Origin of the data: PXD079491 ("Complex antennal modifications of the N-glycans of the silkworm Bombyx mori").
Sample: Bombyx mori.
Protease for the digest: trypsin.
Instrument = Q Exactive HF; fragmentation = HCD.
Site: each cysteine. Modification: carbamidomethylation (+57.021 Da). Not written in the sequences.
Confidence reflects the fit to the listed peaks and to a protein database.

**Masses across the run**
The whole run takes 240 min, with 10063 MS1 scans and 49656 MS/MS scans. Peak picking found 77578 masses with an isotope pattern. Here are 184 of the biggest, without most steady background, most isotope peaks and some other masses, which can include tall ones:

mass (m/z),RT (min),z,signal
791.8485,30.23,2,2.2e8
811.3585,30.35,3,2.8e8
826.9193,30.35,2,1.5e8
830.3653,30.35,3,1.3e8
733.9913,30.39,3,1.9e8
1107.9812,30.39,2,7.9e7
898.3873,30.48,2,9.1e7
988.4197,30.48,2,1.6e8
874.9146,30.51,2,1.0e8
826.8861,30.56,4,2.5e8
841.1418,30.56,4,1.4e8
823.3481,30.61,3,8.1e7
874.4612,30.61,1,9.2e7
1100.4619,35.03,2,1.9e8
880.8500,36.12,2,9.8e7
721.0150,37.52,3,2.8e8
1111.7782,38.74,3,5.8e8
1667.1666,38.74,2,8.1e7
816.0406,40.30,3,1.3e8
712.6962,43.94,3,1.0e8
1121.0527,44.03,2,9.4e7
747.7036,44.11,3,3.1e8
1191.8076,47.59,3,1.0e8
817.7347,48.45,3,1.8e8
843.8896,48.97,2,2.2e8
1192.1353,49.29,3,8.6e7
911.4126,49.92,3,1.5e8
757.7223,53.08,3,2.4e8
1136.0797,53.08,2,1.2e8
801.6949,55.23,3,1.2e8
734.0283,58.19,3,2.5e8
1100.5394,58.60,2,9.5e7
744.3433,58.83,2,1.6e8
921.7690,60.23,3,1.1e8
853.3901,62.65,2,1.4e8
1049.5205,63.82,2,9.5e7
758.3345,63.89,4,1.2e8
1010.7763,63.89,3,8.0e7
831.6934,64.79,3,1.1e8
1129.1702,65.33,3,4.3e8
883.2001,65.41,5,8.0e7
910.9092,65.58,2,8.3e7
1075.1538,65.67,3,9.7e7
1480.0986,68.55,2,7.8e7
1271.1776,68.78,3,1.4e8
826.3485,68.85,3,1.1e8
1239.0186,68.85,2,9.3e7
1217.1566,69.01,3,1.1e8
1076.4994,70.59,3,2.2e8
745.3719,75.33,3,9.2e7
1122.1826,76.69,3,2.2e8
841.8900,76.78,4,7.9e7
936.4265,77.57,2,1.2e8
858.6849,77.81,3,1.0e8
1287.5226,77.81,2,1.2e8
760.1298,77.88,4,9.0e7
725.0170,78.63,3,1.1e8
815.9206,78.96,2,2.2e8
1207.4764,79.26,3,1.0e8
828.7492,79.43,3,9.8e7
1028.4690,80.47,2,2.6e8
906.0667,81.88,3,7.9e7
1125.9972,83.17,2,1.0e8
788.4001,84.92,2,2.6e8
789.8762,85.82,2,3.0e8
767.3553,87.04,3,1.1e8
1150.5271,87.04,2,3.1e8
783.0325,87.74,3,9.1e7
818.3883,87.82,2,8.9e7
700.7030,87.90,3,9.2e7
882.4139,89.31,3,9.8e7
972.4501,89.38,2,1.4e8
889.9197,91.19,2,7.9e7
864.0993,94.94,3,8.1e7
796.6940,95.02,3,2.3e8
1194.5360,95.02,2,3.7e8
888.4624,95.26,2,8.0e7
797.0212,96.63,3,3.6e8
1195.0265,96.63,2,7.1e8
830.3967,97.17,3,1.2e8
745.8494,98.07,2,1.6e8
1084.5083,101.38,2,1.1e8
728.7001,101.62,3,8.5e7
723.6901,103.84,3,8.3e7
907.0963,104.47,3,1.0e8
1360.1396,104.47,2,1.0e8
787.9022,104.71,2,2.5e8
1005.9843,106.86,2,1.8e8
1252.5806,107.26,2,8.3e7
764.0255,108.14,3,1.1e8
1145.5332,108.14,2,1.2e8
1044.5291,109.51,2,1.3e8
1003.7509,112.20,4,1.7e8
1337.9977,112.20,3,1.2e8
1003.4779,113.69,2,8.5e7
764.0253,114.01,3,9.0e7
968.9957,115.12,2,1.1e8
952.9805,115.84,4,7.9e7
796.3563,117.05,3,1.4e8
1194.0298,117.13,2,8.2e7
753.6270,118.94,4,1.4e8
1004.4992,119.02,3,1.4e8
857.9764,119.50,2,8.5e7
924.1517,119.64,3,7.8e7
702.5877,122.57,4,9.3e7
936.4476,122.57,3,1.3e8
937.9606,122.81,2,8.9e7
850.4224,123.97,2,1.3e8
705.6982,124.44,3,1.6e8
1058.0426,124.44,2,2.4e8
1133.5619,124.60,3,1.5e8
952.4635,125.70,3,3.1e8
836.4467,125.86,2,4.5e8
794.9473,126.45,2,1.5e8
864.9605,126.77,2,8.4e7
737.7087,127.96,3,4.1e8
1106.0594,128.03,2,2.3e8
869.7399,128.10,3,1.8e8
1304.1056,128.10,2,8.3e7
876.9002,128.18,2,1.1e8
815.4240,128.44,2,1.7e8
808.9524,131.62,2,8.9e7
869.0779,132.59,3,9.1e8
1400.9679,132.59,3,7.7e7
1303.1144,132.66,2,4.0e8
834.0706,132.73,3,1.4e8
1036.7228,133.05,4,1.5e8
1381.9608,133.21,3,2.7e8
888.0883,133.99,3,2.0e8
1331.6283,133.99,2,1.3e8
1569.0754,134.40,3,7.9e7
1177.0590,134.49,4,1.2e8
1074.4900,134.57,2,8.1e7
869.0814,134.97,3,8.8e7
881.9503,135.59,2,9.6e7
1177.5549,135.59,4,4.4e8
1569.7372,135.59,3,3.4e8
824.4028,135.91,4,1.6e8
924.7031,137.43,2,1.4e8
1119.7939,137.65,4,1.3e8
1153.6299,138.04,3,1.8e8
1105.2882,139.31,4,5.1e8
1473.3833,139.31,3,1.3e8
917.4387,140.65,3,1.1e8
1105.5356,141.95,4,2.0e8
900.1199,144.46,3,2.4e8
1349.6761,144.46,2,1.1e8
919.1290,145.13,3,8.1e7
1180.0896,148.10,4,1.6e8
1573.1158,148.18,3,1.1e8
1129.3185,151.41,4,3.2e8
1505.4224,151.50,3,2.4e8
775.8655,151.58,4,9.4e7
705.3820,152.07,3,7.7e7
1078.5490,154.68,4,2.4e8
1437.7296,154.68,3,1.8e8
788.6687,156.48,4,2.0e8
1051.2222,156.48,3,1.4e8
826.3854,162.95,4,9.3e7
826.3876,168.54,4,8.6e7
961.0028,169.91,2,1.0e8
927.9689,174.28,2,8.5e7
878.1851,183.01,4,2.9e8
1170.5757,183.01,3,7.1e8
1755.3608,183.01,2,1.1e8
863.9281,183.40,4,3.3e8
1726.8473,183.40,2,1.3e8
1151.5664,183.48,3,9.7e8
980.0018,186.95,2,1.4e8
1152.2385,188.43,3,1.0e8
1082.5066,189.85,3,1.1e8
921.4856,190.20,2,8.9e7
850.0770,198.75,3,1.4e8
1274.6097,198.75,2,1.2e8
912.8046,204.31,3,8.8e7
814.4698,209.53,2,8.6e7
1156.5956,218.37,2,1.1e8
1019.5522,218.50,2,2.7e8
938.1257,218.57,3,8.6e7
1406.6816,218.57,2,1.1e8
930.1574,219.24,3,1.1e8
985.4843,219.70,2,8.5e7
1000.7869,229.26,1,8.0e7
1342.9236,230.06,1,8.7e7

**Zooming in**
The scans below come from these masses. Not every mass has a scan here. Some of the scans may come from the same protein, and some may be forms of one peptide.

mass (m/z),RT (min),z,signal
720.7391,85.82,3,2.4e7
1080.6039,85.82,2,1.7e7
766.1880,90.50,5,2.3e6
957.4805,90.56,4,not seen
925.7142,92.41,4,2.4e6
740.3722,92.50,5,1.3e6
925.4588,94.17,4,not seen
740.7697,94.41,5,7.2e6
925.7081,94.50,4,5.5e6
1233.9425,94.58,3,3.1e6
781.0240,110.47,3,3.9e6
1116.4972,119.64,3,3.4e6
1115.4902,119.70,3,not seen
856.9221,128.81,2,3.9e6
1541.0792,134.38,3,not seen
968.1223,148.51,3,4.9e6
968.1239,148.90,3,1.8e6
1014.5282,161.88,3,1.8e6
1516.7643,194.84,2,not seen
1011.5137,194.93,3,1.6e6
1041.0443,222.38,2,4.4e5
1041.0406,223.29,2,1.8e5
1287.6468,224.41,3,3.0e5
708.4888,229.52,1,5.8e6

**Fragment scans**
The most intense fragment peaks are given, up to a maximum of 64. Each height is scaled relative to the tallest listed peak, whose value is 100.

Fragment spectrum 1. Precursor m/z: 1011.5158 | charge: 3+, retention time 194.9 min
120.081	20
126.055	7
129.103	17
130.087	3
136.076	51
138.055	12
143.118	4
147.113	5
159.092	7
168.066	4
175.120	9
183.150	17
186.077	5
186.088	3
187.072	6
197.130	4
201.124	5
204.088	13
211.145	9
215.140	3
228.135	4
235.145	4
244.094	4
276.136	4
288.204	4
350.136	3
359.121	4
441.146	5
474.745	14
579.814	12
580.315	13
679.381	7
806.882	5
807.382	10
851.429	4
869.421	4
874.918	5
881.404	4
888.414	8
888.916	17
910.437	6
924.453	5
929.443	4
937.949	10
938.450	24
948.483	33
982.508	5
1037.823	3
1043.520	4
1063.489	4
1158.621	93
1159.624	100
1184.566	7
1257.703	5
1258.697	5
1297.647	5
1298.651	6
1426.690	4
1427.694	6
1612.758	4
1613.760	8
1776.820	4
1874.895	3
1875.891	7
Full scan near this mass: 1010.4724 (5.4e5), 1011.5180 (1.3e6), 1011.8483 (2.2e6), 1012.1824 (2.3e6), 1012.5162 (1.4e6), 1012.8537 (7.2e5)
Suggested sequence: GGEDIFLHISDIEGEYVPLPGDEVIYR
Confidence: firm, 98%
Protein: CSD domain-containing protein (A0A8R1WNZ1)
Annotation: 1159.624 (y10 isotope), 1158.621 (y10), 136.076 (Imm-Y), 948.483 (y8), 120.081 (Imm-F), 183.150 (int(PL-CO)), 888.916 (b16 2+ isotope), 474.745 (y8 2+), 580.315 (y10 2+ isotope), 579.814 (y10 2+), 937.949 (b17 2+), 807.382 (b15 2+ isotope), 211.145 (int(PL)), 175.120 (y1), 888.414 (b16 2+), 1613.760 (b15 isotope), 1875.891 (b17 isotope), 679.381 (y5), 1184.566 (b11), 187.072 (int(GE)), 1298.651 (b12 isotope), 1427.694 (b13 isotope), 806.882 (b15 2+), 982.508 (b9), 201.124 (int(IS)), 1297.647 (b12), 869.421 (b8), 1612.758 (b15), 851.429 (y7), 197.130 (int(VP)), 1426.690 (b13), 244.094 (b3), 359.121 (b4), 1874.895 (b17), 350.136 (int(GEY))

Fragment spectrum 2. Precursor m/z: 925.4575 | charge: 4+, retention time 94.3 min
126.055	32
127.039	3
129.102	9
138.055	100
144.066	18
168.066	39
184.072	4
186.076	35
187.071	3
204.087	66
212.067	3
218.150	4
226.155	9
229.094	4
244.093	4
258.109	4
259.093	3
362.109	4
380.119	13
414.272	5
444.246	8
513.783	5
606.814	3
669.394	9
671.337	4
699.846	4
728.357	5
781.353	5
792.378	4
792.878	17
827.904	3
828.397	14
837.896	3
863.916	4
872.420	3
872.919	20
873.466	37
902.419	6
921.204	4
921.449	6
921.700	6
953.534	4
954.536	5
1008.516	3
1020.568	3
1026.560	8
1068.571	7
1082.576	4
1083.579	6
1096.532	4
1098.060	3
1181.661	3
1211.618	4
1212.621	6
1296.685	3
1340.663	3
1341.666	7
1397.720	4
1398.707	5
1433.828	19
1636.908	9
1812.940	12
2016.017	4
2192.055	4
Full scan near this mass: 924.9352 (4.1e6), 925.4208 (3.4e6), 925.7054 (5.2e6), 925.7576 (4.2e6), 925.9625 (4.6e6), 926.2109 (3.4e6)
Suggested sequence: NNPKPEHSN(deam)GSVNQGIELQEQTDLGDVQPKPEAK
Confidence: fair, 75%
Not ruled out: NNPKPEHSNGSVN(deam)QGIELQEQTDLGDVQPKPEAK (speculative, 10%)
Protein: V-type proton ATPase subunit a (A0A8R1WN65)
Annotation for the first candidate: 669.394 (y6), 129.102 (y1-H2O), 444.246 (y4), 1068.571 (y10), 921.700 (p-NH3 4+ 2nd isotope), 921.449 (p-NH3 4+ isotope), 902.419 (b17 2+), 781.353 (b15 2+), 921.204 (p-NH3 4+), 218.150 (y2), 1397.720 (y13), 229.094 (b2), 1340.663 (y25 2+), 837.896 (b16 2+), 212.067 (b2-NH3), 1296.685 (y12), 1181.661 (y11), 1098.060 (y20 2+)

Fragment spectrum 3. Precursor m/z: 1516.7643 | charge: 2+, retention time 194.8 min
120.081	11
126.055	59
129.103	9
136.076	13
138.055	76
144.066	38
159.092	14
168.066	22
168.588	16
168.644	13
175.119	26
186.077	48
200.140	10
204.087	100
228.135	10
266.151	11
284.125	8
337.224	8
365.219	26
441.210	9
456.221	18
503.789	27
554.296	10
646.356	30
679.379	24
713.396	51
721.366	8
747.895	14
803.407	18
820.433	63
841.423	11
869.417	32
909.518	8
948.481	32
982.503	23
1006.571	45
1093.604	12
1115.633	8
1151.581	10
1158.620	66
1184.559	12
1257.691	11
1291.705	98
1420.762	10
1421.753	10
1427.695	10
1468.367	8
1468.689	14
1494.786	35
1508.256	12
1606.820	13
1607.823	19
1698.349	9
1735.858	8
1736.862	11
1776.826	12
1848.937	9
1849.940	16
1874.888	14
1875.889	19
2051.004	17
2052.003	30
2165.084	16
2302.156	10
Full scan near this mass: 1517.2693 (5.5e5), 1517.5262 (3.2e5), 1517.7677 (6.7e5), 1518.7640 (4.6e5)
Same neutral mass as scan 1, at another charge and at about the same time. The peaks in common include scan 1's b8, b9, b11, b17, y1, y5, y8 and y10.
Suggested sequence: GGEDIFLHISDIEGEYVPLPGDEVIYR
Confidence: good, 90%
Protein: CSD domain-containing protein (A0A8R1WNZ1)
Annotation: 1158.620 (y10), 948.481 (y8), 869.417 (b8), 2052.003 (y18 isotope), 365.219 (int(PLPG)), 175.119 (y1), 679.379 (y5), 982.503 (b9), 1607.823 (y14 isotope), 1875.889 (b17 isotope), 2051.004 (y18), 1849.940 (y16 isotope), 1874.888 (b17), 136.076 (Imm-Y), 1606.820 (y14), 1184.559 (b11), 1257.691 (y11), 841.423 (a8), 120.081 (Imm-F), 1736.862 (y15 isotope), 1421.753 (y12 isotope), 1420.762 (y12), 1848.937 (y16), 1735.858 (y15)

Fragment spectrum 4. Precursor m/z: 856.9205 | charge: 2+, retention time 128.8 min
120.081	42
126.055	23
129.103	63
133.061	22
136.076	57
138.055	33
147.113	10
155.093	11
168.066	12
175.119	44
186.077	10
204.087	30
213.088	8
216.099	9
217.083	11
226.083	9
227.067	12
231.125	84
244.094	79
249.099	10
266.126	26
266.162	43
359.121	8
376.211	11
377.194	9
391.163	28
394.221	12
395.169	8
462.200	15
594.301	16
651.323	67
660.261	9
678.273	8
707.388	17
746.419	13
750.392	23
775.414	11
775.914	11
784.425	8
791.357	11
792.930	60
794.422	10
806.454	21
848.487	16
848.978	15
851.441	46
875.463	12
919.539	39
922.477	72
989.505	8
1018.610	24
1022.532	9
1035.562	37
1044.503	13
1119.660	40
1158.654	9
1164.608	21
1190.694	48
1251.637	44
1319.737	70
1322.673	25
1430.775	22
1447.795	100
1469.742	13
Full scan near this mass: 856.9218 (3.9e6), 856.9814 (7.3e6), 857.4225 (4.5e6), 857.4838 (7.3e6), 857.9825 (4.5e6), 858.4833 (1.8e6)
Suggested sequence: DQFASEIATVGQQYR
Confidence: firm, 99%
Protein: Aspartate--tRNA ligase, cytoplasmic (A0A8R2M3E1)
Annotation: 244.094 (b2), 922.477 (y8), 651.323 (y5), 136.076 (Imm-Y), 851.441 (y7), 1251.637 (y11), 175.119 (y1), 120.081 (Imm-F), 1035.562 (y9), 391.163 (b3), 1322.673 (y12), 750.392 (y6), 1164.608 (y10), 594.301 (y4), 462.200 (b4), 1469.742 (y13), 1044.503 (b10-H2O), 227.067 (b2-NH3), 217.083 (int(SE)), 791.357 (b7), 226.083 (b2-H2O), 660.261 (b6-H2O), 216.099 (a2), 678.273 (b6)

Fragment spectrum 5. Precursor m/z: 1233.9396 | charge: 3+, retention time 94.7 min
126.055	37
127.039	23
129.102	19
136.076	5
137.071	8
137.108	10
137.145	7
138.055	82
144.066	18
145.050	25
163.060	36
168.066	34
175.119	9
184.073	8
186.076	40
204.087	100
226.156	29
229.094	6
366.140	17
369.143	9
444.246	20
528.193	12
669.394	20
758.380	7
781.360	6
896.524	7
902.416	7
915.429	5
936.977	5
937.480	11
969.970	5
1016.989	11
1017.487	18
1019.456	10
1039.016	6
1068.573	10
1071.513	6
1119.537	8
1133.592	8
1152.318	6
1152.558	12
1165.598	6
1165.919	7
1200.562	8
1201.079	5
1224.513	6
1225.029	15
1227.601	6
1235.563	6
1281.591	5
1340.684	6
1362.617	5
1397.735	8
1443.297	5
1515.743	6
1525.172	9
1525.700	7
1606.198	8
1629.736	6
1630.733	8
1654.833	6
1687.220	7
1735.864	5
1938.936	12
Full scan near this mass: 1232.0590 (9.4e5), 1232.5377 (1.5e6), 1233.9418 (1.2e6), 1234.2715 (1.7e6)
Suggested sequence: NNPKPEHSN(deam)GSVNQGIELQEQTDLGDVQPKPEAK as its M+1 isotope
Confidence: good, 90%
Protein: V-type proton ATPase subunit a (A0A8R1WN65)
Annotation: 444.246 (y4), 669.394 (y6), 129.102 (y1-H2O), 1068.573 (y10), 1019.456 (b9), 1397.735 (y13), 902.416 (b17 2+), 896.524 (y8), 781.360 (b15 2+), 229.094 (b2), 1654.833 (y15), 1227.601 (p-H2O 3+), 1340.684 (y25 2+), 1735.864 (y32 2+)

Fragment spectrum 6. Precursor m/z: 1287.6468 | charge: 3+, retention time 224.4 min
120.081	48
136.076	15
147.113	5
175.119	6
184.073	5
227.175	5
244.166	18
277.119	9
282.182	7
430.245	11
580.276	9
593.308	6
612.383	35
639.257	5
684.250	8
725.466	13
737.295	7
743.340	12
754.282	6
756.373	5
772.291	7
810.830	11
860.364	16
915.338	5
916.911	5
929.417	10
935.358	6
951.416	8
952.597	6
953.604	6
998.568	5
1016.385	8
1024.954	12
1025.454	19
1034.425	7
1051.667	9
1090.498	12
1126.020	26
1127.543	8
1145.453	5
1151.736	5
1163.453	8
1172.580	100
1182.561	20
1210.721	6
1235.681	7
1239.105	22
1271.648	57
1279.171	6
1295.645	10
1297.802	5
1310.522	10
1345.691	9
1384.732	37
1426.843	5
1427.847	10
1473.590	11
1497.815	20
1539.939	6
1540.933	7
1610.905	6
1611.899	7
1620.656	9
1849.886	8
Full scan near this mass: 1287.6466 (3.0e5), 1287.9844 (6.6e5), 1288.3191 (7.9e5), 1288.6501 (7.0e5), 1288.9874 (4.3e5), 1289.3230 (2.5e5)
Suggested sequence: FEYDESGSTFFYFVLSFLALILVPATFYYWPK
Confidence: firm, 99%
Protein: DnaJ-19 (101738661, H6VTQ9)
Annotation: 1172.580 (y9), 1271.648 (y10), 120.081 (Imm-F), 1384.732 (y11), 1497.815 (y12), 244.166 (y2), 136.076 (Imm-Y), 743.340 (int(PATFYY)), 430.245 (y3), 1473.590 (b12), 1310.522 (b11), 1620.656 (b13), 277.119 (b2), 580.276 (int(PATFY)), 1163.453 (b10), 684.250 (b5), 1016.385 (b9), 1611.899 (y13 isotope), 1610.905 (y13), 593.308 (y4), 1145.453 (b10-H2O), 756.373 (y5), 915.338 (b8), 147.113 (y1), 227.175 (int(LI))

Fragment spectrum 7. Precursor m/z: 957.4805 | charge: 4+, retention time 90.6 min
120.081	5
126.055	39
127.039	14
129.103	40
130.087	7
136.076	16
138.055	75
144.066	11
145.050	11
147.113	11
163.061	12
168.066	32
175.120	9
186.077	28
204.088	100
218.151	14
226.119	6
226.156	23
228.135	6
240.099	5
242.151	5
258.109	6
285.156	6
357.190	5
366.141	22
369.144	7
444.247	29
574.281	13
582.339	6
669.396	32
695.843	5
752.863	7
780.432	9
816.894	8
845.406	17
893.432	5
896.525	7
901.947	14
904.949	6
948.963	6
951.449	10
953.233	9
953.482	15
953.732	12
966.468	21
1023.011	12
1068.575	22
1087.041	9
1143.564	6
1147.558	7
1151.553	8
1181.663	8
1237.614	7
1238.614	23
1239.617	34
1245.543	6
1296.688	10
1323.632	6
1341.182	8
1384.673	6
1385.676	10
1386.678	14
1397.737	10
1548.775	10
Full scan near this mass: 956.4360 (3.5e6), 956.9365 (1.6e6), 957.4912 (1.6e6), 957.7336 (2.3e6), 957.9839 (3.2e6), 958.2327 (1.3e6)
Suggested sequence: KNNPKPEHSN(deam)GSVNQGIELQEQTDLGDVQPKPEAK
Confidence: good, 95%
Protein: V-type proton ATPase subunit a (A0A8R1WN65)
Annotation: 129.103 (y1-H2O), 669.396 (y6), 444.247 (y4), 1068.575 (y10), 966.468 (b18 2+), 845.406 (b16 2+), 953.482 (p-NH3 4+ isotope), 218.151 (y2), 901.947 (b17 2+), 574.281 (b10 2+), 1023.011 (b19 2+), 953.732 (p-NH3 4+ 2nd isotope), 147.113 (y1), 1296.688 (y12), 1397.737 (y13), 1087.041 (b20 2+), 780.432 (y7-NH3), 953.233 (p-NH3 4+), 1181.663 (y11), 816.894 (b15 2+), 1151.553 (b21 2+), 1147.558 (b10), 752.863 (b14 2+), 896.525 (y8), 130.087 (y1-NH3), 582.339 (b5), 1323.632 (b24 2+), 226.119 (b2-NH3), 695.843 (b13 2+), 893.432 (b17-NH3 2+), 357.190 (b3)

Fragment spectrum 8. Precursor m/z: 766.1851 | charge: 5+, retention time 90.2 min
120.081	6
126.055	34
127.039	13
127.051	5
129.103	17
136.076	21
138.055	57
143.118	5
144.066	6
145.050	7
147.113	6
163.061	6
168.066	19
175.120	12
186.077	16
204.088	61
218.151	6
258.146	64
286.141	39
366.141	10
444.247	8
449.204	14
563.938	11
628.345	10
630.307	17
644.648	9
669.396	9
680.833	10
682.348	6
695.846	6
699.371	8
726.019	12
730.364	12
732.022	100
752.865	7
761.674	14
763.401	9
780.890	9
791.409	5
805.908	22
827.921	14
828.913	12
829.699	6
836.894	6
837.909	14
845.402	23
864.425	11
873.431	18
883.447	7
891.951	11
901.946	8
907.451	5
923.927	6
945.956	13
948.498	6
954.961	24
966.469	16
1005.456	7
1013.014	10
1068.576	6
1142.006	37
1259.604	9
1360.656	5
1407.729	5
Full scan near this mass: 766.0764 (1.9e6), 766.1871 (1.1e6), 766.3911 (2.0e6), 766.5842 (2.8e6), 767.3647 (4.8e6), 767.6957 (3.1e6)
The same neutral mass as scan 7, in a different charge state and at about the same time. The peaks in common include that scan's b16 2+, b17 2+, b18 2+, y1, y2, y4, y6 and y10.
Suggested sequence: KNNPKPEHSN(deam)GSVNQGIELQEQTDLGDVQPKPEAK
Confidence: tentative, 55%
Not ruled out: KN(deam)NPKPEHSNGSVNQGIELQEQTDLGDVQPKPEAK (speculative, 15%); KNN(deam)PKPEHSNGSVNQGIELQEQTDLGDVQPKPEAK (speculative, 15%)
Protein: V-type proton ATPase subunit a (A0A8R1WN65)
Annotation for the first candidate: 845.402 (b16 2+), 129.103 (y1-H2O), 966.469 (b18 2+), 827.921 (y15 2+), 891.951 (y16 2+), 563.938 (b16 3+), 1013.014 (y18 2+), 669.396 (y6), 763.401 (y14 2+), 644.648 (b18 3+), 901.946 (b17 2+), 444.247 (y4), 699.371 (y13 2+), 752.865 (b14 2+), 948.498 (y17 2+), 147.113 (y1), 682.348 (b19 3+), 695.846 (b13 2+), 1068.576 (y10), 218.151 (y2), 836.894 (b16-NH3 2+), 791.409 (b7-NH3)

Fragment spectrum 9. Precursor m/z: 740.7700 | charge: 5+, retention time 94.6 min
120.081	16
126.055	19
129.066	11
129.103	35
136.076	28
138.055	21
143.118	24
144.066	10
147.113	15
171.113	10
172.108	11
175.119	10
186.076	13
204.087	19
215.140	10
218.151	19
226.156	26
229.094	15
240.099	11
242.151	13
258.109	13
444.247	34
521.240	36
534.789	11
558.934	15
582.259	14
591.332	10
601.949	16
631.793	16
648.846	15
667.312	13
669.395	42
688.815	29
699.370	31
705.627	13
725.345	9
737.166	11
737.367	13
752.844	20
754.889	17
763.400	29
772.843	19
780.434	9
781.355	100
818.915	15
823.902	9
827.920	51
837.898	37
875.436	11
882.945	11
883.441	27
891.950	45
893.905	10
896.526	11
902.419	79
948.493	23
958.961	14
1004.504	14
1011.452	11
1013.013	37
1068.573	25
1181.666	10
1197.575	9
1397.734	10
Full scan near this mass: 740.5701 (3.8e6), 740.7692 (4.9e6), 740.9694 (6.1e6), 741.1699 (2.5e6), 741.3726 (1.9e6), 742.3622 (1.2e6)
Suggested sequence: NNPKPEHSN(deam)GSVNQGIELQEQTDLGDVQPKPEAK as its M+1 isotope
Confidence: good, 85%
Protein: V-type proton ATPase subunit a (A0A8R1WN65)
Annotation: 781.355 (b15 2+), 902.419 (b17 2+), 827.920 (y15 2+), 891.950 (y16 2+), 669.395 (y6), 837.898 (b16 2+), 1013.013 (y18 2+), 521.240 (b15 3+), 129.103 (y1-H2O), 444.247 (y4), 699.370 (y13 2+), 763.400 (y14 2+), 688.815 (b13 2+), 883.441 (y16-NH3 2+), 226.156 (int(PK)), 1068.573 (y10), 143.118 (int(GI-CO)), 948.493 (y17 2+), 752.844 (b14 2+), 218.151 (y2), 772.843 (b15-NH3 2+), 754.889 (y14-NH3 2+), 601.949 (b17 3+), 631.793 (b12 2+), 558.934 (b16 3+), 147.113 (y1), 229.094 (b2), 818.915 (y15-H2O 2+), 648.846 (y12 2+), 582.259 (b11 2+), 1004.504 (y18-NH3 2+), 958.961 (b18 2+), 258.109 (int(QE)), 242.151 (int(LQ)), 737.367 (p-NH3 5+ isotope), 882.945 (y16-H2O 2+), 896.526 (y8), 737.166 (p-NH3 5+), 534.789 (y10 2+), 240.099 (int(QE-H2O)), 1397.734 (y13), 591.332 (y11 2+), 1181.666 (y11), 171.113 (int(GI)), 893.905 (b17-NH3 2+), 780.434 (y7-NH3), 725.345 (b20 3+)

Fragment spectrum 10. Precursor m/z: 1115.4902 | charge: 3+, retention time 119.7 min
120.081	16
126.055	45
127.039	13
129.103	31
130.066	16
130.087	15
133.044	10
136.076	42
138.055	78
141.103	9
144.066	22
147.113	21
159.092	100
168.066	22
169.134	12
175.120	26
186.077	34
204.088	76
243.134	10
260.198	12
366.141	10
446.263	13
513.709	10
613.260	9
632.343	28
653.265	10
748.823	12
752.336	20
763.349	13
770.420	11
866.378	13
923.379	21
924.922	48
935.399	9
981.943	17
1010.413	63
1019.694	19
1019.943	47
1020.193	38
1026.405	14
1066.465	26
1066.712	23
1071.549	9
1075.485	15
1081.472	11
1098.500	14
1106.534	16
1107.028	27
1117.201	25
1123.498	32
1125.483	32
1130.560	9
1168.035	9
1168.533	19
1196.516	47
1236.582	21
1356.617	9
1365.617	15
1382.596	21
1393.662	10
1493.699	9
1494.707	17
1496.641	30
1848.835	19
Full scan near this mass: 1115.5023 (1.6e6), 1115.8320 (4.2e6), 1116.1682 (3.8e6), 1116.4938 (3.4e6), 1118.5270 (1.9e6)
Suggested sequence: NAHSQDVNCVAWNPSGNQELLSCSDDGEIK
Confidence: firm, 99%
Protein: Probable cytosolic iron-sulfur protein assembly protein Ciao1 (767622, A0A8R2ASF1)
Annotation: 159.092 (Imm-W), 1010.413 (y9), 924.922 (y17 2+), 1196.516 (b11), 1123.498 (y10), 1125.483 (b10), 129.103 (y1-H2O), 1496.641 (b13), 1066.465 (y19-NH3 2+), 147.113 (y1), 1236.582 (y11), 1382.596 (b12), 923.379 (y8), 752.336 (b7), 1168.533 (b21 2+ isotope), 1848.835 (y17), 981.943 (y18 2+), 1365.617 (y12), 130.087 (y1-NH3), 1026.405 (b9), 866.378 (b8), 763.349 (y7), 446.263 (y4), 260.198 (y2), 748.823 (b13 2+), 513.709 (b9 2+), 243.134 (int(EL)), 653.265 (b6), 133.044 (Imm-C(cam)), 613.260 (int(PSGNQE)), 1168.035 (b21 2+)

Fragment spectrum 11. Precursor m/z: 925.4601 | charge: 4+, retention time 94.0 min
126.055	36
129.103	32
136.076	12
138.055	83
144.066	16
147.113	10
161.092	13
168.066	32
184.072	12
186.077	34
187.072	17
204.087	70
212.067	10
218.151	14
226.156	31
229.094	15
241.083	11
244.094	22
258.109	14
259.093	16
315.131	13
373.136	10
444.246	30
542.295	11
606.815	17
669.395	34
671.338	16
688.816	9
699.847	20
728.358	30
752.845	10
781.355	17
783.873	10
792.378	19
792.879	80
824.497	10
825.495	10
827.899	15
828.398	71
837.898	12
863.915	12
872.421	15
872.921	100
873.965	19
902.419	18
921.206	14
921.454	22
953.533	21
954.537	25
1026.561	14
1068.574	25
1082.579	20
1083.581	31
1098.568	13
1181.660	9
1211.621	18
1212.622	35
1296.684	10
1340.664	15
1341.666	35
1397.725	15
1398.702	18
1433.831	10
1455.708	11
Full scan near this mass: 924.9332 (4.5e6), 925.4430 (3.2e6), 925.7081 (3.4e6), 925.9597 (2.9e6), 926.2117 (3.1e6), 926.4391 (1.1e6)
Relative to scan 7, this peptide measures about 128.08 Da lighter. Shared peaks include scan 7's y1, y2, y4, y6, y10, y11, y12 and y13. Moved by the same mass, divided by the ion's charge: scan 7's b14 2+ to 688.816 (b13 2+ here), b15 2+ to 752.845 (b14 2+ here), b16 2+ to 781.355 (b15 2+ here), b17 2+ to 837.898 (b16 2+ here), b18 2+ to 902.419 (b17 2+ here).
Suggested sequence: NNPKPEHSN(deam)GSVNQGIELQEQTDLGDVQPKPEAK
Confidence: fair, 70%
Not ruled out: NNPKPEHSNGSVN(deam)QGIELQEQTDLGDVQPKPEAK (speculative, 10%)
Protein: V-type proton ATPase subunit a (A0A8R1WN65), if the peptide is right
Annotation for the first candidate: 669.395 (y6), 129.103 (y1-H2O), 444.246 (y4), 1068.574 (y10), 921.454 (p-NH3 4+ isotope), 902.419 (b17 2+), 781.355 (b15 2+), 1397.725 (y13), 229.094 (b2), 218.151 (y2), 921.206 (p-NH3 4+), 837.898 (b16 2+), 147.113 (y1), 752.845 (b14 2+), 1296.684 (y12), 212.067 (b2-NH3), 1181.660 (y11), 688.816 (b13 2+)

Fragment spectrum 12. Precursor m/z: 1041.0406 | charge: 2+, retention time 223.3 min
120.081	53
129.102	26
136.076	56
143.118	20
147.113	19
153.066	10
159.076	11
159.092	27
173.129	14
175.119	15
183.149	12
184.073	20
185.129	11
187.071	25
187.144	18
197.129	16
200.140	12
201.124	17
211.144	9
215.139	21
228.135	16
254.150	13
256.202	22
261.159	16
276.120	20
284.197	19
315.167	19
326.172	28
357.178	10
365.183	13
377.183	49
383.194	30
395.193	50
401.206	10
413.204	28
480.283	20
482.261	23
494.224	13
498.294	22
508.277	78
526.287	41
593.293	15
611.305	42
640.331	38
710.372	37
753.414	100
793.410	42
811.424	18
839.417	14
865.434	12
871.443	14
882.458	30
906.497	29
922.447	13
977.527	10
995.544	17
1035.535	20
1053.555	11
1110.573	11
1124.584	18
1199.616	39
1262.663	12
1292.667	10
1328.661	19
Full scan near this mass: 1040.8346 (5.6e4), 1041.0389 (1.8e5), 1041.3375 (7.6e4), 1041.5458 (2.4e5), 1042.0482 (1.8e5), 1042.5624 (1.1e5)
Suggested sequence: (pyro)-QITSINIEPGVEVEVTIADA
Confidence: good, 90%
Protein: Small ribosomal subunit protein uS10 (RpS20, Q5UAM2)
Annotation: 753.414 (b7), 508.277 (b5-H2O), 395.193 (b4-H2O), 611.305 (int(PGVEVE)), 526.287 (b5), 1199.616 (y12), 640.331 (b6), 383.194 (int(EPGV)), 882.458 (b8), 326.172 (b3), 413.204 (b4), 187.071 (y2-H2O), 482.261 (int(PGVEV)), 498.294 (a5), 276.120 (y3), 1328.661 (y13), 315.167 (int(SIN)), 197.129 (a2), 254.150 (int(PGV)), 865.434 (b8-NH3), 401.206 (int(TIAD)), 357.178 (int(NIE))

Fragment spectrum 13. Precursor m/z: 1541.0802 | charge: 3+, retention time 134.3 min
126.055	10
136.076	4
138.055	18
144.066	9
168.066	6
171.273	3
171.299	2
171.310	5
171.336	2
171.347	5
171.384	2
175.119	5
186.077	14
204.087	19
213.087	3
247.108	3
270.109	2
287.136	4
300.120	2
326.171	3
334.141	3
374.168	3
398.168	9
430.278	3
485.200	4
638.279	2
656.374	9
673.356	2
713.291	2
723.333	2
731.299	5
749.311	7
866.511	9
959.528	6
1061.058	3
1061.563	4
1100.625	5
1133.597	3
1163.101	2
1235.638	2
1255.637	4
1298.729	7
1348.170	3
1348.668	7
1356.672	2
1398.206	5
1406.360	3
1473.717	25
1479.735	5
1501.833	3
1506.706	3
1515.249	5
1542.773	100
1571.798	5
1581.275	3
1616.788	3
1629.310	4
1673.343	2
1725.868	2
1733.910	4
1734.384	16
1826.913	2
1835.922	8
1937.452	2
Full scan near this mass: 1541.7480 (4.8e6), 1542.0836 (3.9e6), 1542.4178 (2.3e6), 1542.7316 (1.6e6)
Suggested sequence: SPRESCLLDLWTDVLQQGLKEEVYPANMADLTHSIYVSDK
Confidence: tentative, 60%
Not ruled out: ALDAASRELAPELEYFVVFSSVSCGRGNPGQSNYGLANSAMER as its M+1 isotope (speculative, 5%)
Protein: Nardilysin (A0A8R2M1I9), if the peptide is right
Annotation for the first candidate: 1348.668 (y12), 1479.735 (y13), 1571.798 (b27 2+), 136.076 (Imm-Y), 1725.868 (y30 2+)

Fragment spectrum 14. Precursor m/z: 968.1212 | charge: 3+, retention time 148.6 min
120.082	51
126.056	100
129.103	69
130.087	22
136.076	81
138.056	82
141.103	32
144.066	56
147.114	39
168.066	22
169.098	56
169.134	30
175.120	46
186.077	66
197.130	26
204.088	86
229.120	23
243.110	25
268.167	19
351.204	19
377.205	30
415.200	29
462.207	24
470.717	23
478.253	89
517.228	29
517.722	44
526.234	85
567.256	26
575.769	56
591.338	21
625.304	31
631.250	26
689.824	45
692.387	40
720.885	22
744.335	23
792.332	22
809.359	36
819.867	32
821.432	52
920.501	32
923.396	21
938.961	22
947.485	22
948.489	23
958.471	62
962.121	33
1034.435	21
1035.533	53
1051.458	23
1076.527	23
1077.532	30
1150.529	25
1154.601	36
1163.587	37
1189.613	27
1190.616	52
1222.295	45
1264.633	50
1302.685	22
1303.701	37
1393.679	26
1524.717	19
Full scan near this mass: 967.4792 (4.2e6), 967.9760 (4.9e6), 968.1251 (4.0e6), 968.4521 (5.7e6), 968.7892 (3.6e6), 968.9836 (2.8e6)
Suggested sequence: QQHDSNVNQVVEMETQDVETITTEK
Confidence: firm, 99%
Protein: Ubiquitin carboxyl-terminal hydrolase 7 (A0A8R2C6P0)
Annotation: 478.253 (y4), 526.234 (b9 2+), 129.103 (y1-H2O), 575.769 (b10 2+), 1035.533 (y9), 821.432 (y7), 1264.633 (y11), 689.824 (b12 2+), 517.722 (b9-NH3 2+), 692.387 (y6), 147.114 (y1), 1163.587 (y10), 809.359 (b7), 962.121 (p-H2O 3+), 819.867 (b14 2+), 920.501 (y8), 625.304 (b11 2+), 377.205 (y3), 517.228 (b9-H2O 2+), 567.256 (b10-NH3 2+), 1393.679 (y12), 1150.529 (b10), 243.110 (int(NQ)), 462.207 (b8 2+), 1051.458 (b9), 229.120 (int(VE)), 792.332 (b7-NH3), 130.087 (y1-NH3), 1034.435 (b9-NH3), 591.338 (y5), 923.396 (b8), 1524.717 (y13)
Apparently also in the isolation window: ESNYHLLESVQESLER (2+), giving 175.120 (y1), 631.250 (b5), 744.335 (b6), 947.485 (y8), 1076.527 (y9), 1189.613 (y10)

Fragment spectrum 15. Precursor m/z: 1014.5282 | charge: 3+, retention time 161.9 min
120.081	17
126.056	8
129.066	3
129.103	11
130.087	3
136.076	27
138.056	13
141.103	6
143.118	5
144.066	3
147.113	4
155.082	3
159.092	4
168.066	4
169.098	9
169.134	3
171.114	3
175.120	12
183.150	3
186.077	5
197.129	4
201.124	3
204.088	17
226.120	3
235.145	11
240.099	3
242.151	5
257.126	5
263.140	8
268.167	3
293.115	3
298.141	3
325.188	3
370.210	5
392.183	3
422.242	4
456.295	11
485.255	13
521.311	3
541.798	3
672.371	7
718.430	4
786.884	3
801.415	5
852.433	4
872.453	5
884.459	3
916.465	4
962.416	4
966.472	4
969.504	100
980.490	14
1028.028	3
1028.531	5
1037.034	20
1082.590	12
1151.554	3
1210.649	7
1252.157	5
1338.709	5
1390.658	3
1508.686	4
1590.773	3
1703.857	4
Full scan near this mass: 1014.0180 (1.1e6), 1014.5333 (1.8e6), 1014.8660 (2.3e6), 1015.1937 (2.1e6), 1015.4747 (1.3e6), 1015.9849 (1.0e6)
Suggested sequence: VYETTSAAESHTLSLLQQLPAESEPALR
Confidence: good, 90%
Protein: CDK5RAP3-like protein (A0A8R2LVJ1)
Annotation: 969.504 (y9), 136.076 (Imm-Y), 1037.034 (b19 2+), 980.490 (b18 2+), 485.255 (y9 2+), 175.120 (y1), 1082.590 (y10), 456.295 (y4), 235.145 (a2), 169.098 (int(PA)), 263.140 (b2), 672.371 (y6), 1210.649 (y11), 141.103 (int(PA-CO)), 242.151 (int(LQ)), 370.210 (int(LQQ)), 872.453 (y8), 801.415 (y7), 1338.709 (y12), 1028.531 (b19-H2O 2+ isotope), 257.126 (int(QQ)), 916.465 (b17 2+), 852.433 (b16 2+), 1703.857 (b16), 786.884 (b15-H2O 2+), 201.124 (int(LS)), 1390.658 (b13), 1590.773 (b15), 1028.028 (b19-H2O 2+), 392.183 (b3), 293.115 (int(YE)), 298.141 (int(PAE)), 541.798 (y10 2+)

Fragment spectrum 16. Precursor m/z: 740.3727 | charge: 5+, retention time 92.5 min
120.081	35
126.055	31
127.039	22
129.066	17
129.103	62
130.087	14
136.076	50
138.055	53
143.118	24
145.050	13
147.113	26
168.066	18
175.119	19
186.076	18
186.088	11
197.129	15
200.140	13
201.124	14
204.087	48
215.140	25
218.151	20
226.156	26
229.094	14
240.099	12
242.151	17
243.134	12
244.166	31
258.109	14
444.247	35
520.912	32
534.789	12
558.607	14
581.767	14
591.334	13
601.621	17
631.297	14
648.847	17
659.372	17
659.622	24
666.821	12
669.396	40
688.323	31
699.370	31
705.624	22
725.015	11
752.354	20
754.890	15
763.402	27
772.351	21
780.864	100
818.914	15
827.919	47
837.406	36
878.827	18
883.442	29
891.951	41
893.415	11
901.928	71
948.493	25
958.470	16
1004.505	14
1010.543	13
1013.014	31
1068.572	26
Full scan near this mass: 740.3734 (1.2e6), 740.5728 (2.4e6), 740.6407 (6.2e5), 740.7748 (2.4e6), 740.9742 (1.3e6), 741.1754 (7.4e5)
Against scan 7, the neutral mass is about 129.07 Da lighter. Recurring here: that scan's y1, y2, y4, y6 and y10. Shifted by that mass, divided by the ion's charge: scan 7's b13 2+ to 631.297 (b12 2+ here), b14 2+ to 688.323 (b13 2+ here), b15 2+ to 752.354 (b14 2+ here), b16 2+ to 780.864 (b15 2+ here), b17 2+ to 837.406 (b16 2+ here).
Suggested sequence: NNPKPEHSNGSVNQGIELQEQTDLGDVQPKPEAK
Confidence: firm, 99%
Protein: V-type proton ATPase subunit a (A0A8R1WN65)
Annotation: 780.864 (b15 2+), 901.928 (b17 2+), 129.103 (y1-H2O), 827.919 (y15 2+), 891.951 (y16 2+), 669.396 (y6), 837.406 (b16 2+), 444.247 (y4), 520.912 (b15 3+), 1013.014 (y18 2+), 688.323 (b13 2+), 699.370 (y13 2+), 883.442 (y16-NH3 2+), 763.402 (y14 2+), 147.113 (y1), 1068.572 (y10), 226.156 (int(PK)), 215.140 (int(IE-CO)), 948.493 (y17 2+), 772.351 (b15-NH3 2+), 218.151 (y2), 752.354 (b14 2+), 242.151 (int(LQ)), 648.847 (y12 2+), 601.621 (b17 3+), 958.470 (b18 2+), 818.914 (y15-H2O 2+), 754.890 (y14-NH3 2+), 558.607 (b16 3+), 1004.505 (y18-NH3 2+), 581.767 (b11 2+), 631.297 (b12 2+), 258.109 (int(QE)), 229.094 (b2), 130.087 (y1-NH3), 201.124 (y2-NH3), 200.140 (y2-H2O), 591.334 (y11 2+), 240.099 (int(QE-H2O)), 534.789 (y10 2+), 243.134 (int(IE)), 725.015 (b20 3+), 893.415 (b17-NH3 2+), 186.088 (int(QG))

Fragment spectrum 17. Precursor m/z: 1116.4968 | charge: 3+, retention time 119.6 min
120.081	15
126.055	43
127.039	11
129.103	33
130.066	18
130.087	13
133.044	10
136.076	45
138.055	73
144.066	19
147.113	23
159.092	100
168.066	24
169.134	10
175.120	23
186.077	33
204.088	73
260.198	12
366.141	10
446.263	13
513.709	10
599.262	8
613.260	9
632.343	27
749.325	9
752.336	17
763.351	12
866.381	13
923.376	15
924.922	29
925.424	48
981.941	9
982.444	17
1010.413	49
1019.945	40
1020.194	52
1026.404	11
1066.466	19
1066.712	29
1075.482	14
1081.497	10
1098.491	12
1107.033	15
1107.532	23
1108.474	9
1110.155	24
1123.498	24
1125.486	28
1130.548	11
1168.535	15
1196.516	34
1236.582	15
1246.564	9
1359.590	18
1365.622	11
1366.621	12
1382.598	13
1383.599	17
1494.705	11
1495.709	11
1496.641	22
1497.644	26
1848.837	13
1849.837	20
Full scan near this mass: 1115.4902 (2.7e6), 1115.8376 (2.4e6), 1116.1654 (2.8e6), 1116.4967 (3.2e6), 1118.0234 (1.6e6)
Suggested sequence: NAHSQDVNCVAWNPSGNQELLSCSDDGEIK as its M+3 isotope
Confidence: tentative, 55%
Not ruled out: NAHSQDVNCVAWN(deam)PSGNQELLSCSDDGEIK as its M+2 isotope (speculative, 25%); NAHSQDVNCVAWNPSGN(deam)QELLSCSDDGEIK as its M+2 isotope (speculative, 10%)
Protein: Probable cytosolic iron-sulfur protein assembly protein Ciao1 (767622, A0A8R2ASF1)
Annotation for the first candidate: 159.092 (Imm-W), 1010.413 (y9), 925.424 (y17 2+ isotope), 1196.516 (b11), 129.103 (y1-H2O), 924.922 (y17 2+), 1125.486 (b10), 1497.644 (b13 isotope), 1123.498 (y10), 147.113 (y1), 1496.641 (b13), 1849.837 (y17 isotope), 1066.466 (y19-NH3 2+), 982.444 (y18 2+ isotope), 752.336 (b7), 1383.599 (b25-H2O 2+), 1236.582 (y11), 923.376 (y8), 1382.598 (b12), 866.381 (b8), 130.087 (y1-NH3), 446.263 (y4), 1848.837 (y17), 1366.621 (y12 isotope), 763.351 (y7), 260.198 (y2), 1365.622 (y12), 1026.404 (b9), 513.709 (b9 2+), 133.044 (Imm-C(cam)), 981.941 (y18 2+), 613.260 (int(PSGNQE))

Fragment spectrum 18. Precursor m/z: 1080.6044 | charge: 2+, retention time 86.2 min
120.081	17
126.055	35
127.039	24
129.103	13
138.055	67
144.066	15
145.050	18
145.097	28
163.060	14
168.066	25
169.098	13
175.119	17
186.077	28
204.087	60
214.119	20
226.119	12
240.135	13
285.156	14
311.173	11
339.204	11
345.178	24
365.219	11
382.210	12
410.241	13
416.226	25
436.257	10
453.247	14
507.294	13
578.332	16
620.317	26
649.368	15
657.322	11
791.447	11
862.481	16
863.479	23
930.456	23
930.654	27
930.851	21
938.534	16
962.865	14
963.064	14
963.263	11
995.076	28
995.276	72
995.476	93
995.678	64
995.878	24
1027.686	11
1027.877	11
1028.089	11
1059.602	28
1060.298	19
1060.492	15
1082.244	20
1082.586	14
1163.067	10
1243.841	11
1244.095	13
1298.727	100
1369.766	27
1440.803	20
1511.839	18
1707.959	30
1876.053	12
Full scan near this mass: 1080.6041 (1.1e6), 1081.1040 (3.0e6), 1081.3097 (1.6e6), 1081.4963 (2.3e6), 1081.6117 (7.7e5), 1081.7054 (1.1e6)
Suggested sequence: AAAAPAPVAAAPAAPVPSPAPAAPR
Confidence: good, 90%
Protein: dihydrolipoyllysine-residue acetyltransferase (A0A8R2DPL8)
Annotation: 1298.727 (y14), 1707.959 (y19), 1059.602 (y11), 1369.766 (y15), 863.479 (y9), 214.119 (b3), 1440.803 (y16), 1511.839 (y17), 175.119 (y1), 862.481 (b11), 938.534 (y21 2+), 649.368 (b8), 285.156 (b4), 453.247 (b6), 507.294 (int(PAPVAA)), 410.241 (int(PVAAA)), 240.135 (int(AAP)), 382.210 (b5), 1876.053 (y21), 339.204 (int(APVA)), 311.173 (int(AAAP)), 365.219 (int(PAPV)), 791.447 (b10), 436.257 (int(PAPVA))

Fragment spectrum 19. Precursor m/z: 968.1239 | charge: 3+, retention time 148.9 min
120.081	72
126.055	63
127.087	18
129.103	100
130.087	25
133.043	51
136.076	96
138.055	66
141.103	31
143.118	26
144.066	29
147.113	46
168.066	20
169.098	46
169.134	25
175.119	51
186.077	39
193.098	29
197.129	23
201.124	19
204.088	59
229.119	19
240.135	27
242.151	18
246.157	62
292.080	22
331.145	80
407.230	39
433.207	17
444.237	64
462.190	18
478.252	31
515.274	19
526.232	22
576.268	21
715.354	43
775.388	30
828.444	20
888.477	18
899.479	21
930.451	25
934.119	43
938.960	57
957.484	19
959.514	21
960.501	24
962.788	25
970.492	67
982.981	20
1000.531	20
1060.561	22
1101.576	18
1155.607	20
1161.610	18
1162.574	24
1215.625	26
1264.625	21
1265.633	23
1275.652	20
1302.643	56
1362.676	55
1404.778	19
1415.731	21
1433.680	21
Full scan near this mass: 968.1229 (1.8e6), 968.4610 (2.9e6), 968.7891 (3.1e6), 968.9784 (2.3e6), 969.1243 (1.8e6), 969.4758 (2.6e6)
Same precursor as scan 14 and at about the same time. The peaks in common include scan 14's b9 2+, y1, y4 and y11.
Suggested sequence: QQHDSNVNQVVEMETQDVETITTEK
Confidence: tentative, 60%
Protein: Ubiquitin carboxyl-terminal hydrolase 7 (A0A8R2C6P0), if the peptide is right
Annotation: 129.103 (y1-H2O), 147.113 (y1), 478.252 (y4), 130.087 (y1-NH3), 1265.633 (y11 isotope), 526.232 (b9 2+), 1264.625 (y11)

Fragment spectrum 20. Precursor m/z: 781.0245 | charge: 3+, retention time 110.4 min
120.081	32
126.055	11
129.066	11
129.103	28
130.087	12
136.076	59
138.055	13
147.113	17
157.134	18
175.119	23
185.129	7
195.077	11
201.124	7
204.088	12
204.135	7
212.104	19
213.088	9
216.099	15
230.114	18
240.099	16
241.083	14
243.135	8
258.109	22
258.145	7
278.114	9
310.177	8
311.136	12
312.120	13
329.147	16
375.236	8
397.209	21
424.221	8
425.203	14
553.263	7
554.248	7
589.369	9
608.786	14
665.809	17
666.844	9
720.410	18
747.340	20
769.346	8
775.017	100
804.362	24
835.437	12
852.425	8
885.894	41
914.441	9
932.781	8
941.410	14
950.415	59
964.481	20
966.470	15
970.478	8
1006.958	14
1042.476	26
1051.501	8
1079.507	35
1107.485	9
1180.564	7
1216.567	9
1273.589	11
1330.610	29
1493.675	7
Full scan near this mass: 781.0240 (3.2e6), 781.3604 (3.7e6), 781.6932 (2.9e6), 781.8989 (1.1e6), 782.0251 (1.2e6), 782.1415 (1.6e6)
Suggested sequence: QEAIEYNYGGHDEDMTLTVR
Confidence: firm, 99%
Protein: Ubiquitin carboxyl-terminal hydrolase 7 (A0A8R2C6P0)
Annotation: 775.017 (p-H2O 3+), 950.415 (y16 2+), 136.076 (Imm-Y), 885.894 (y15 2+), 1079.507 (y9), 1330.610 (y12), 1042.476 (y18 2+), 804.362 (y14 2+), 175.119 (y1), 258.109 (b2), 964.481 (y8), 747.340 (y13 2+), 720.410 (y6), 157.134 (int(AI-CO)), 230.114 (a2), 665.809 (y12 2+), 329.147 (b3), 240.099 (b2-H2O), 1006.958 (y17 2+), 608.786 (y10 2+), 941.410 (y16-H2O 2+), 425.203 (b4-NH3), 241.083 (b2-NH3), 312.120 (b3-NH3), 311.136 (b3-H2O), 835.437 (y7), 1273.589 (y11), 1216.567 (y10), 278.114 (int(YN)), 1107.485 (b10-H2O), 589.369 (y5), 424.221 (b4-H2O), 243.135 (int(IE)), 375.236 (y3), 201.124 (int(TV)), 185.129 (int(AI)), 1493.675 (y13), 554.248 (b5-NH3), 553.263 (b5-H2O)

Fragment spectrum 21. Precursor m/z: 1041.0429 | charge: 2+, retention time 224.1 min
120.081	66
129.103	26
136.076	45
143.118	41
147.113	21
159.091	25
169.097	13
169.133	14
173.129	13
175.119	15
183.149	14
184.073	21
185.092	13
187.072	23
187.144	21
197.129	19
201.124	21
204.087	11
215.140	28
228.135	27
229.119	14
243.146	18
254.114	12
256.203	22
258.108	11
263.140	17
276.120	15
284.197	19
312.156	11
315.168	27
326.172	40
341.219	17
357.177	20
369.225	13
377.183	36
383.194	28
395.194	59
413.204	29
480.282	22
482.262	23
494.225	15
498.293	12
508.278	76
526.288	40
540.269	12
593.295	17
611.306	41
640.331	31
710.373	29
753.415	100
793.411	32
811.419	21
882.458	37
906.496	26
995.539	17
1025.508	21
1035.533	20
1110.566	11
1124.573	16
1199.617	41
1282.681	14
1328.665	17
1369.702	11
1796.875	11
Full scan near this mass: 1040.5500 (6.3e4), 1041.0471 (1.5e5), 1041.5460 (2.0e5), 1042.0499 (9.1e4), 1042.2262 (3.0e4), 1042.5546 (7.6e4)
The same precursor as scan 12. Recurring here: that scan's b4, b5, b6, b7, b8, y3, y12 and y13.
Suggested sequence: (pyro)-QITSINIEPGVEVEVTIADA
Confidence: good, 90%
Protein: Small ribosomal subunit protein uS10 (RpS20, Q5UAM2)
Annotation: 753.415 (b7), 508.278 (b5-H2O), 395.194 (b4-H2O), 611.306 (int(PGVEVE)), 1199.617 (y12), 326.172 (b3), 526.288 (b5), 882.458 (b8), 640.331 (b6), 413.204 (b4), 383.194 (int(EPGV)), 315.168 (int(SIN)), 187.072 (y2-H2O), 482.262 (int(PGVEV)), 357.177 (int(NIE)), 197.129 (a2), 1328.665 (y13), 341.219 (int(INI)), 276.120 (y3), 498.293 (a5), 258.108 (y3-H2O)

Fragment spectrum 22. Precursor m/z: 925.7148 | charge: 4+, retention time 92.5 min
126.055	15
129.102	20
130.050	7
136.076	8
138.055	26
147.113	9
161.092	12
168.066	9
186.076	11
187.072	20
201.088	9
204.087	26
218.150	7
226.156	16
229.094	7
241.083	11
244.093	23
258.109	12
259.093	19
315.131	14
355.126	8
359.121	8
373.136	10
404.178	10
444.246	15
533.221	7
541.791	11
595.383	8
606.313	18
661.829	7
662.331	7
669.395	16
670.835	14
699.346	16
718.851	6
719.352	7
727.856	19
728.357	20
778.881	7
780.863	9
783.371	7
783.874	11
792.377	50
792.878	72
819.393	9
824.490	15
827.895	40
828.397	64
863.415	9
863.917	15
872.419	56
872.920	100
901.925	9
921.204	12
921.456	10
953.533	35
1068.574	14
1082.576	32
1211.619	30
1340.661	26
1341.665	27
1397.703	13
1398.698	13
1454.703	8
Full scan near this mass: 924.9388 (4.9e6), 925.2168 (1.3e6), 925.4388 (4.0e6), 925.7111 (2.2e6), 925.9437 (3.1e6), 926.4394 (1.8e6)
Suggested sequence: NNPKPEHSNGSVNQGIELQEQTDLGDVQPKPEAK as its M+2 isotope
Confidence: good, 85%
Protein: V-type proton ATPase subunit a (A0A8R1WN65)
Annotation: 828.397 (b16-H2O 2+), 129.102 (y1-H2O), 669.395 (y6), 444.246 (y4), 1068.574 (y10), 901.925 (b17 2+), 147.113 (y1), 780.863 (b15 2+), 229.094 (b2), 662.331 (b6-H2O), 218.150 (y2)

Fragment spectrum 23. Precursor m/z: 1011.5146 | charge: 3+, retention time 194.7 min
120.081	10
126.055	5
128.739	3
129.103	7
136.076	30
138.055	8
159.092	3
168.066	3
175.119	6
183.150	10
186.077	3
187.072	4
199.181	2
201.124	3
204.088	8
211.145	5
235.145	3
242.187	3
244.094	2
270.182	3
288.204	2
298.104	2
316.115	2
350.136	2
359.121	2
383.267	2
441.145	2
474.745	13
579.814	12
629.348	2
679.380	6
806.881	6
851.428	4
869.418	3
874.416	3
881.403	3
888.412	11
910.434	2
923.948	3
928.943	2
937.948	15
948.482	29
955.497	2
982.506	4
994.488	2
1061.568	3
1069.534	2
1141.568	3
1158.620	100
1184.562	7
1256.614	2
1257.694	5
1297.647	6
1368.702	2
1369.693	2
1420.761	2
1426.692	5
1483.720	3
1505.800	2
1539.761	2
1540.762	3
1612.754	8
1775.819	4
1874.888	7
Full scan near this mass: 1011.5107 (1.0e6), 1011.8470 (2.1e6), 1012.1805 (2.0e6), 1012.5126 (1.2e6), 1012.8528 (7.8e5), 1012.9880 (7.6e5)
The same precursor as scan 1 and at about the same time. Recurring here: that scan's b17 2+, y1, y5, y7, y8, y8 2+, y10 and y10 2+.
Suggested sequence: GGEDIFLHISDIEGEYVPLPGDEVIYR
Confidence: firm, 98%
Protein: CSD domain-containing protein (A0A8R1WNZ1)
Annotation: 1158.620 (y10), 136.076 (Imm-Y), 948.482 (y8), 937.948 (b17 2+), 474.745 (y8 2+), 579.814 (y10 2+), 888.412 (b16 2+), 183.150 (int(PL-CO)), 120.081 (Imm-F), 1612.754 (b15), 1874.888 (b17), 1184.562 (b11), 806.881 (b15 2+), 1297.647 (b12), 679.380 (y5), 175.119 (y1), 1257.694 (y11), 1426.692 (b13), 211.145 (int(PL)), 982.506 (b9), 1775.819 (b16), 851.428 (y7), 187.072 (int(GE)), 869.418 (b8), 201.124 (int(IS)), 1483.720 (b14), 1061.568 (y9), 928.943 (b17-H2O 2+), 359.121 (b4), 629.348 (y11 2+), 1069.534 (b10), 350.136 (int(GEY)), 1420.761 (y12), 316.115 (int(EGE)), 244.094 (b3), 298.104 (int(EGE-H2O))

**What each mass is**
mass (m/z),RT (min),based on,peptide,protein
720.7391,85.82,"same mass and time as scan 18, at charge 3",AAAAPAPVAAAPAAPVPSPAPAAPR,dihydrolipoyllysine-residue acetyltransferase (A0A8R2DPL8)
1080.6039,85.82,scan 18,AAAAPAPVAAAPAAPVPSPAPAAPR,dihydrolipoyllysine-residue acetyltransferase (A0A8R2DPL8)
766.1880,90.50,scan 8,KNNPKPEHSN(deam)GSVNQGIELQEQTDLGDVQPKPEAK (site uncertain),V-type proton ATPase subunit a (A0A8R1WN65)
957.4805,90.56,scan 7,KNNPKPEHSN(deam)GSVNQGIELQEQTDLGDVQPKPEAK,V-type proton ATPase subunit a (A0A8R1WN65)
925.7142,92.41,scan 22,NNPKPEHSNGSVNQGIELQEQTDLGDVQPKPEAK as its M+2 isotope,V-type proton ATPase subunit a (A0A8R1WN65)
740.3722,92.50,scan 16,NNPKPEHSNGSVNQGIELQEQTDLGDVQPKPEAK,V-type proton ATPase subunit a (A0A8R1WN65)
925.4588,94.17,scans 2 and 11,NNPKPEHSN(deam)GSVNQGIELQEQTDLGDVQPKPEAK (site uncertain),V-type proton ATPase subunit a (A0A8R1WN65)
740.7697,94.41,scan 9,NNPKPEHSN(deam)GSVNQGIELQEQTDLGDVQPKPEAK as its M+1 isotope,V-type proton ATPase subunit a (A0A8R1WN65)
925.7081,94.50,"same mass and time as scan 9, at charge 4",NNPKPEHSN(deam)GSVNQGIELQEQTDLGDVQPKPEAK as its M+1 isotope,V-type proton ATPase subunit a (A0A8R1WN65)
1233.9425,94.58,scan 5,NNPKPEHSN(deam)GSVNQGIELQEQTDLGDVQPKPEAK as its M+1 isotope,V-type proton ATPase subunit a (A0A8R1WN65)
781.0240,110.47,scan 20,QEAIEYNYGGHDEDMTLTVR,Ubiquitin carboxyl-terminal hydrolase 7 (A0A8R2C6P0)
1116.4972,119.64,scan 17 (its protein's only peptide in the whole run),NAHSQDVNCVAWNPSGNQELLSCSDDGEIK as its M+3 isotope (uncertain),Probable cytosolic iron-sulfur protein assembly protein Ciao1 (A0A8R2ASF1) (rests on one peptide)
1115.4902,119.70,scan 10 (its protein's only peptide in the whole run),NAHSQDVNCVAWNPSGNQELLSCSDDGEIK,Probable cytosolic iron-sulfur protein assembly protein Ciao1 (A0A8R2ASF1) (rests on one peptide)
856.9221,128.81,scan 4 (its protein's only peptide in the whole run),DQFASEIATVGQQYR,"Aspartate--tRNA ligase, cytoplasmic (A0A8R2M3E1) (rests on one peptide)"
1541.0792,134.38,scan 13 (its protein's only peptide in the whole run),SPRESCLLDLWTDVLQQGLKEEVYPANMADLTHSIYVSDK (uncertain),"Nardilysin (A0A8R2M1I9), if the peptide is right (rests on one peptide)"
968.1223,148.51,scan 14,QQHDSNVNQVVEMETQDVETITTEK,Ubiquitin carboxyl-terminal hydrolase 7 (A0A8R2C6P0)
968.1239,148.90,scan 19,QQHDSNVNQVVEMETQDVETITTEK (uncertain),"Ubiquitin carboxyl-terminal hydrolase 7 (A0A8R2C6P0), if the peptide is right"
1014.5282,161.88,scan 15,VYETTSAAESHTLSLLQQLPAESEPALR,CDK5RAP3-like protein (A0A8R2LVJ1)
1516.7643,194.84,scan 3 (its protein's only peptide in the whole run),GGEDIFLHISDIEGEYVPLPGDEVIYR,CSD domain-containing protein (A0A8R1WNZ1) (rests on one peptide)
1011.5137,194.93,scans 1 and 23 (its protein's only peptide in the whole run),GGEDIFLHISDIEGEYVPLPGDEVIYR,CSD domain-containing protein (A0A8R1WNZ1) (rests on one peptide)
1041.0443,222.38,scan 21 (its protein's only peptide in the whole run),(pyro)-QITSINIEPGVEVEVTIADA,RpS20 (rests on one peptide)
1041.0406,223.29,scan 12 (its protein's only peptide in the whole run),(pyro)-QITSINIEPGVEVEVTIADA,RpS20 (rests on one peptide)
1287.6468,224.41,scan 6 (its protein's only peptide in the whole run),FEYDESGSTFFYFVLSFLALILVPATFYYWPK,DnaJ-19 (H6VTQ9) (rests on one peptide)
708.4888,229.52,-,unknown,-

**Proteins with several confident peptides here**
- Scans 2, 5, 7, 8, 9, 16 and 22: 2 peptides of V-type proton ATPase subunit a (A0A8R1WN65). These scans cover residues 666-700 of its 838 residues. Scan 11 may belong here too.
- Scans 14 and 20: 2 peptides of Ubiquitin carboxyl-terminal hydrolase 7 (A0A8R2C6P0). These scans cover residues 10-34 and 505-524 of its 1121 residues. Scan 19 may belong here too.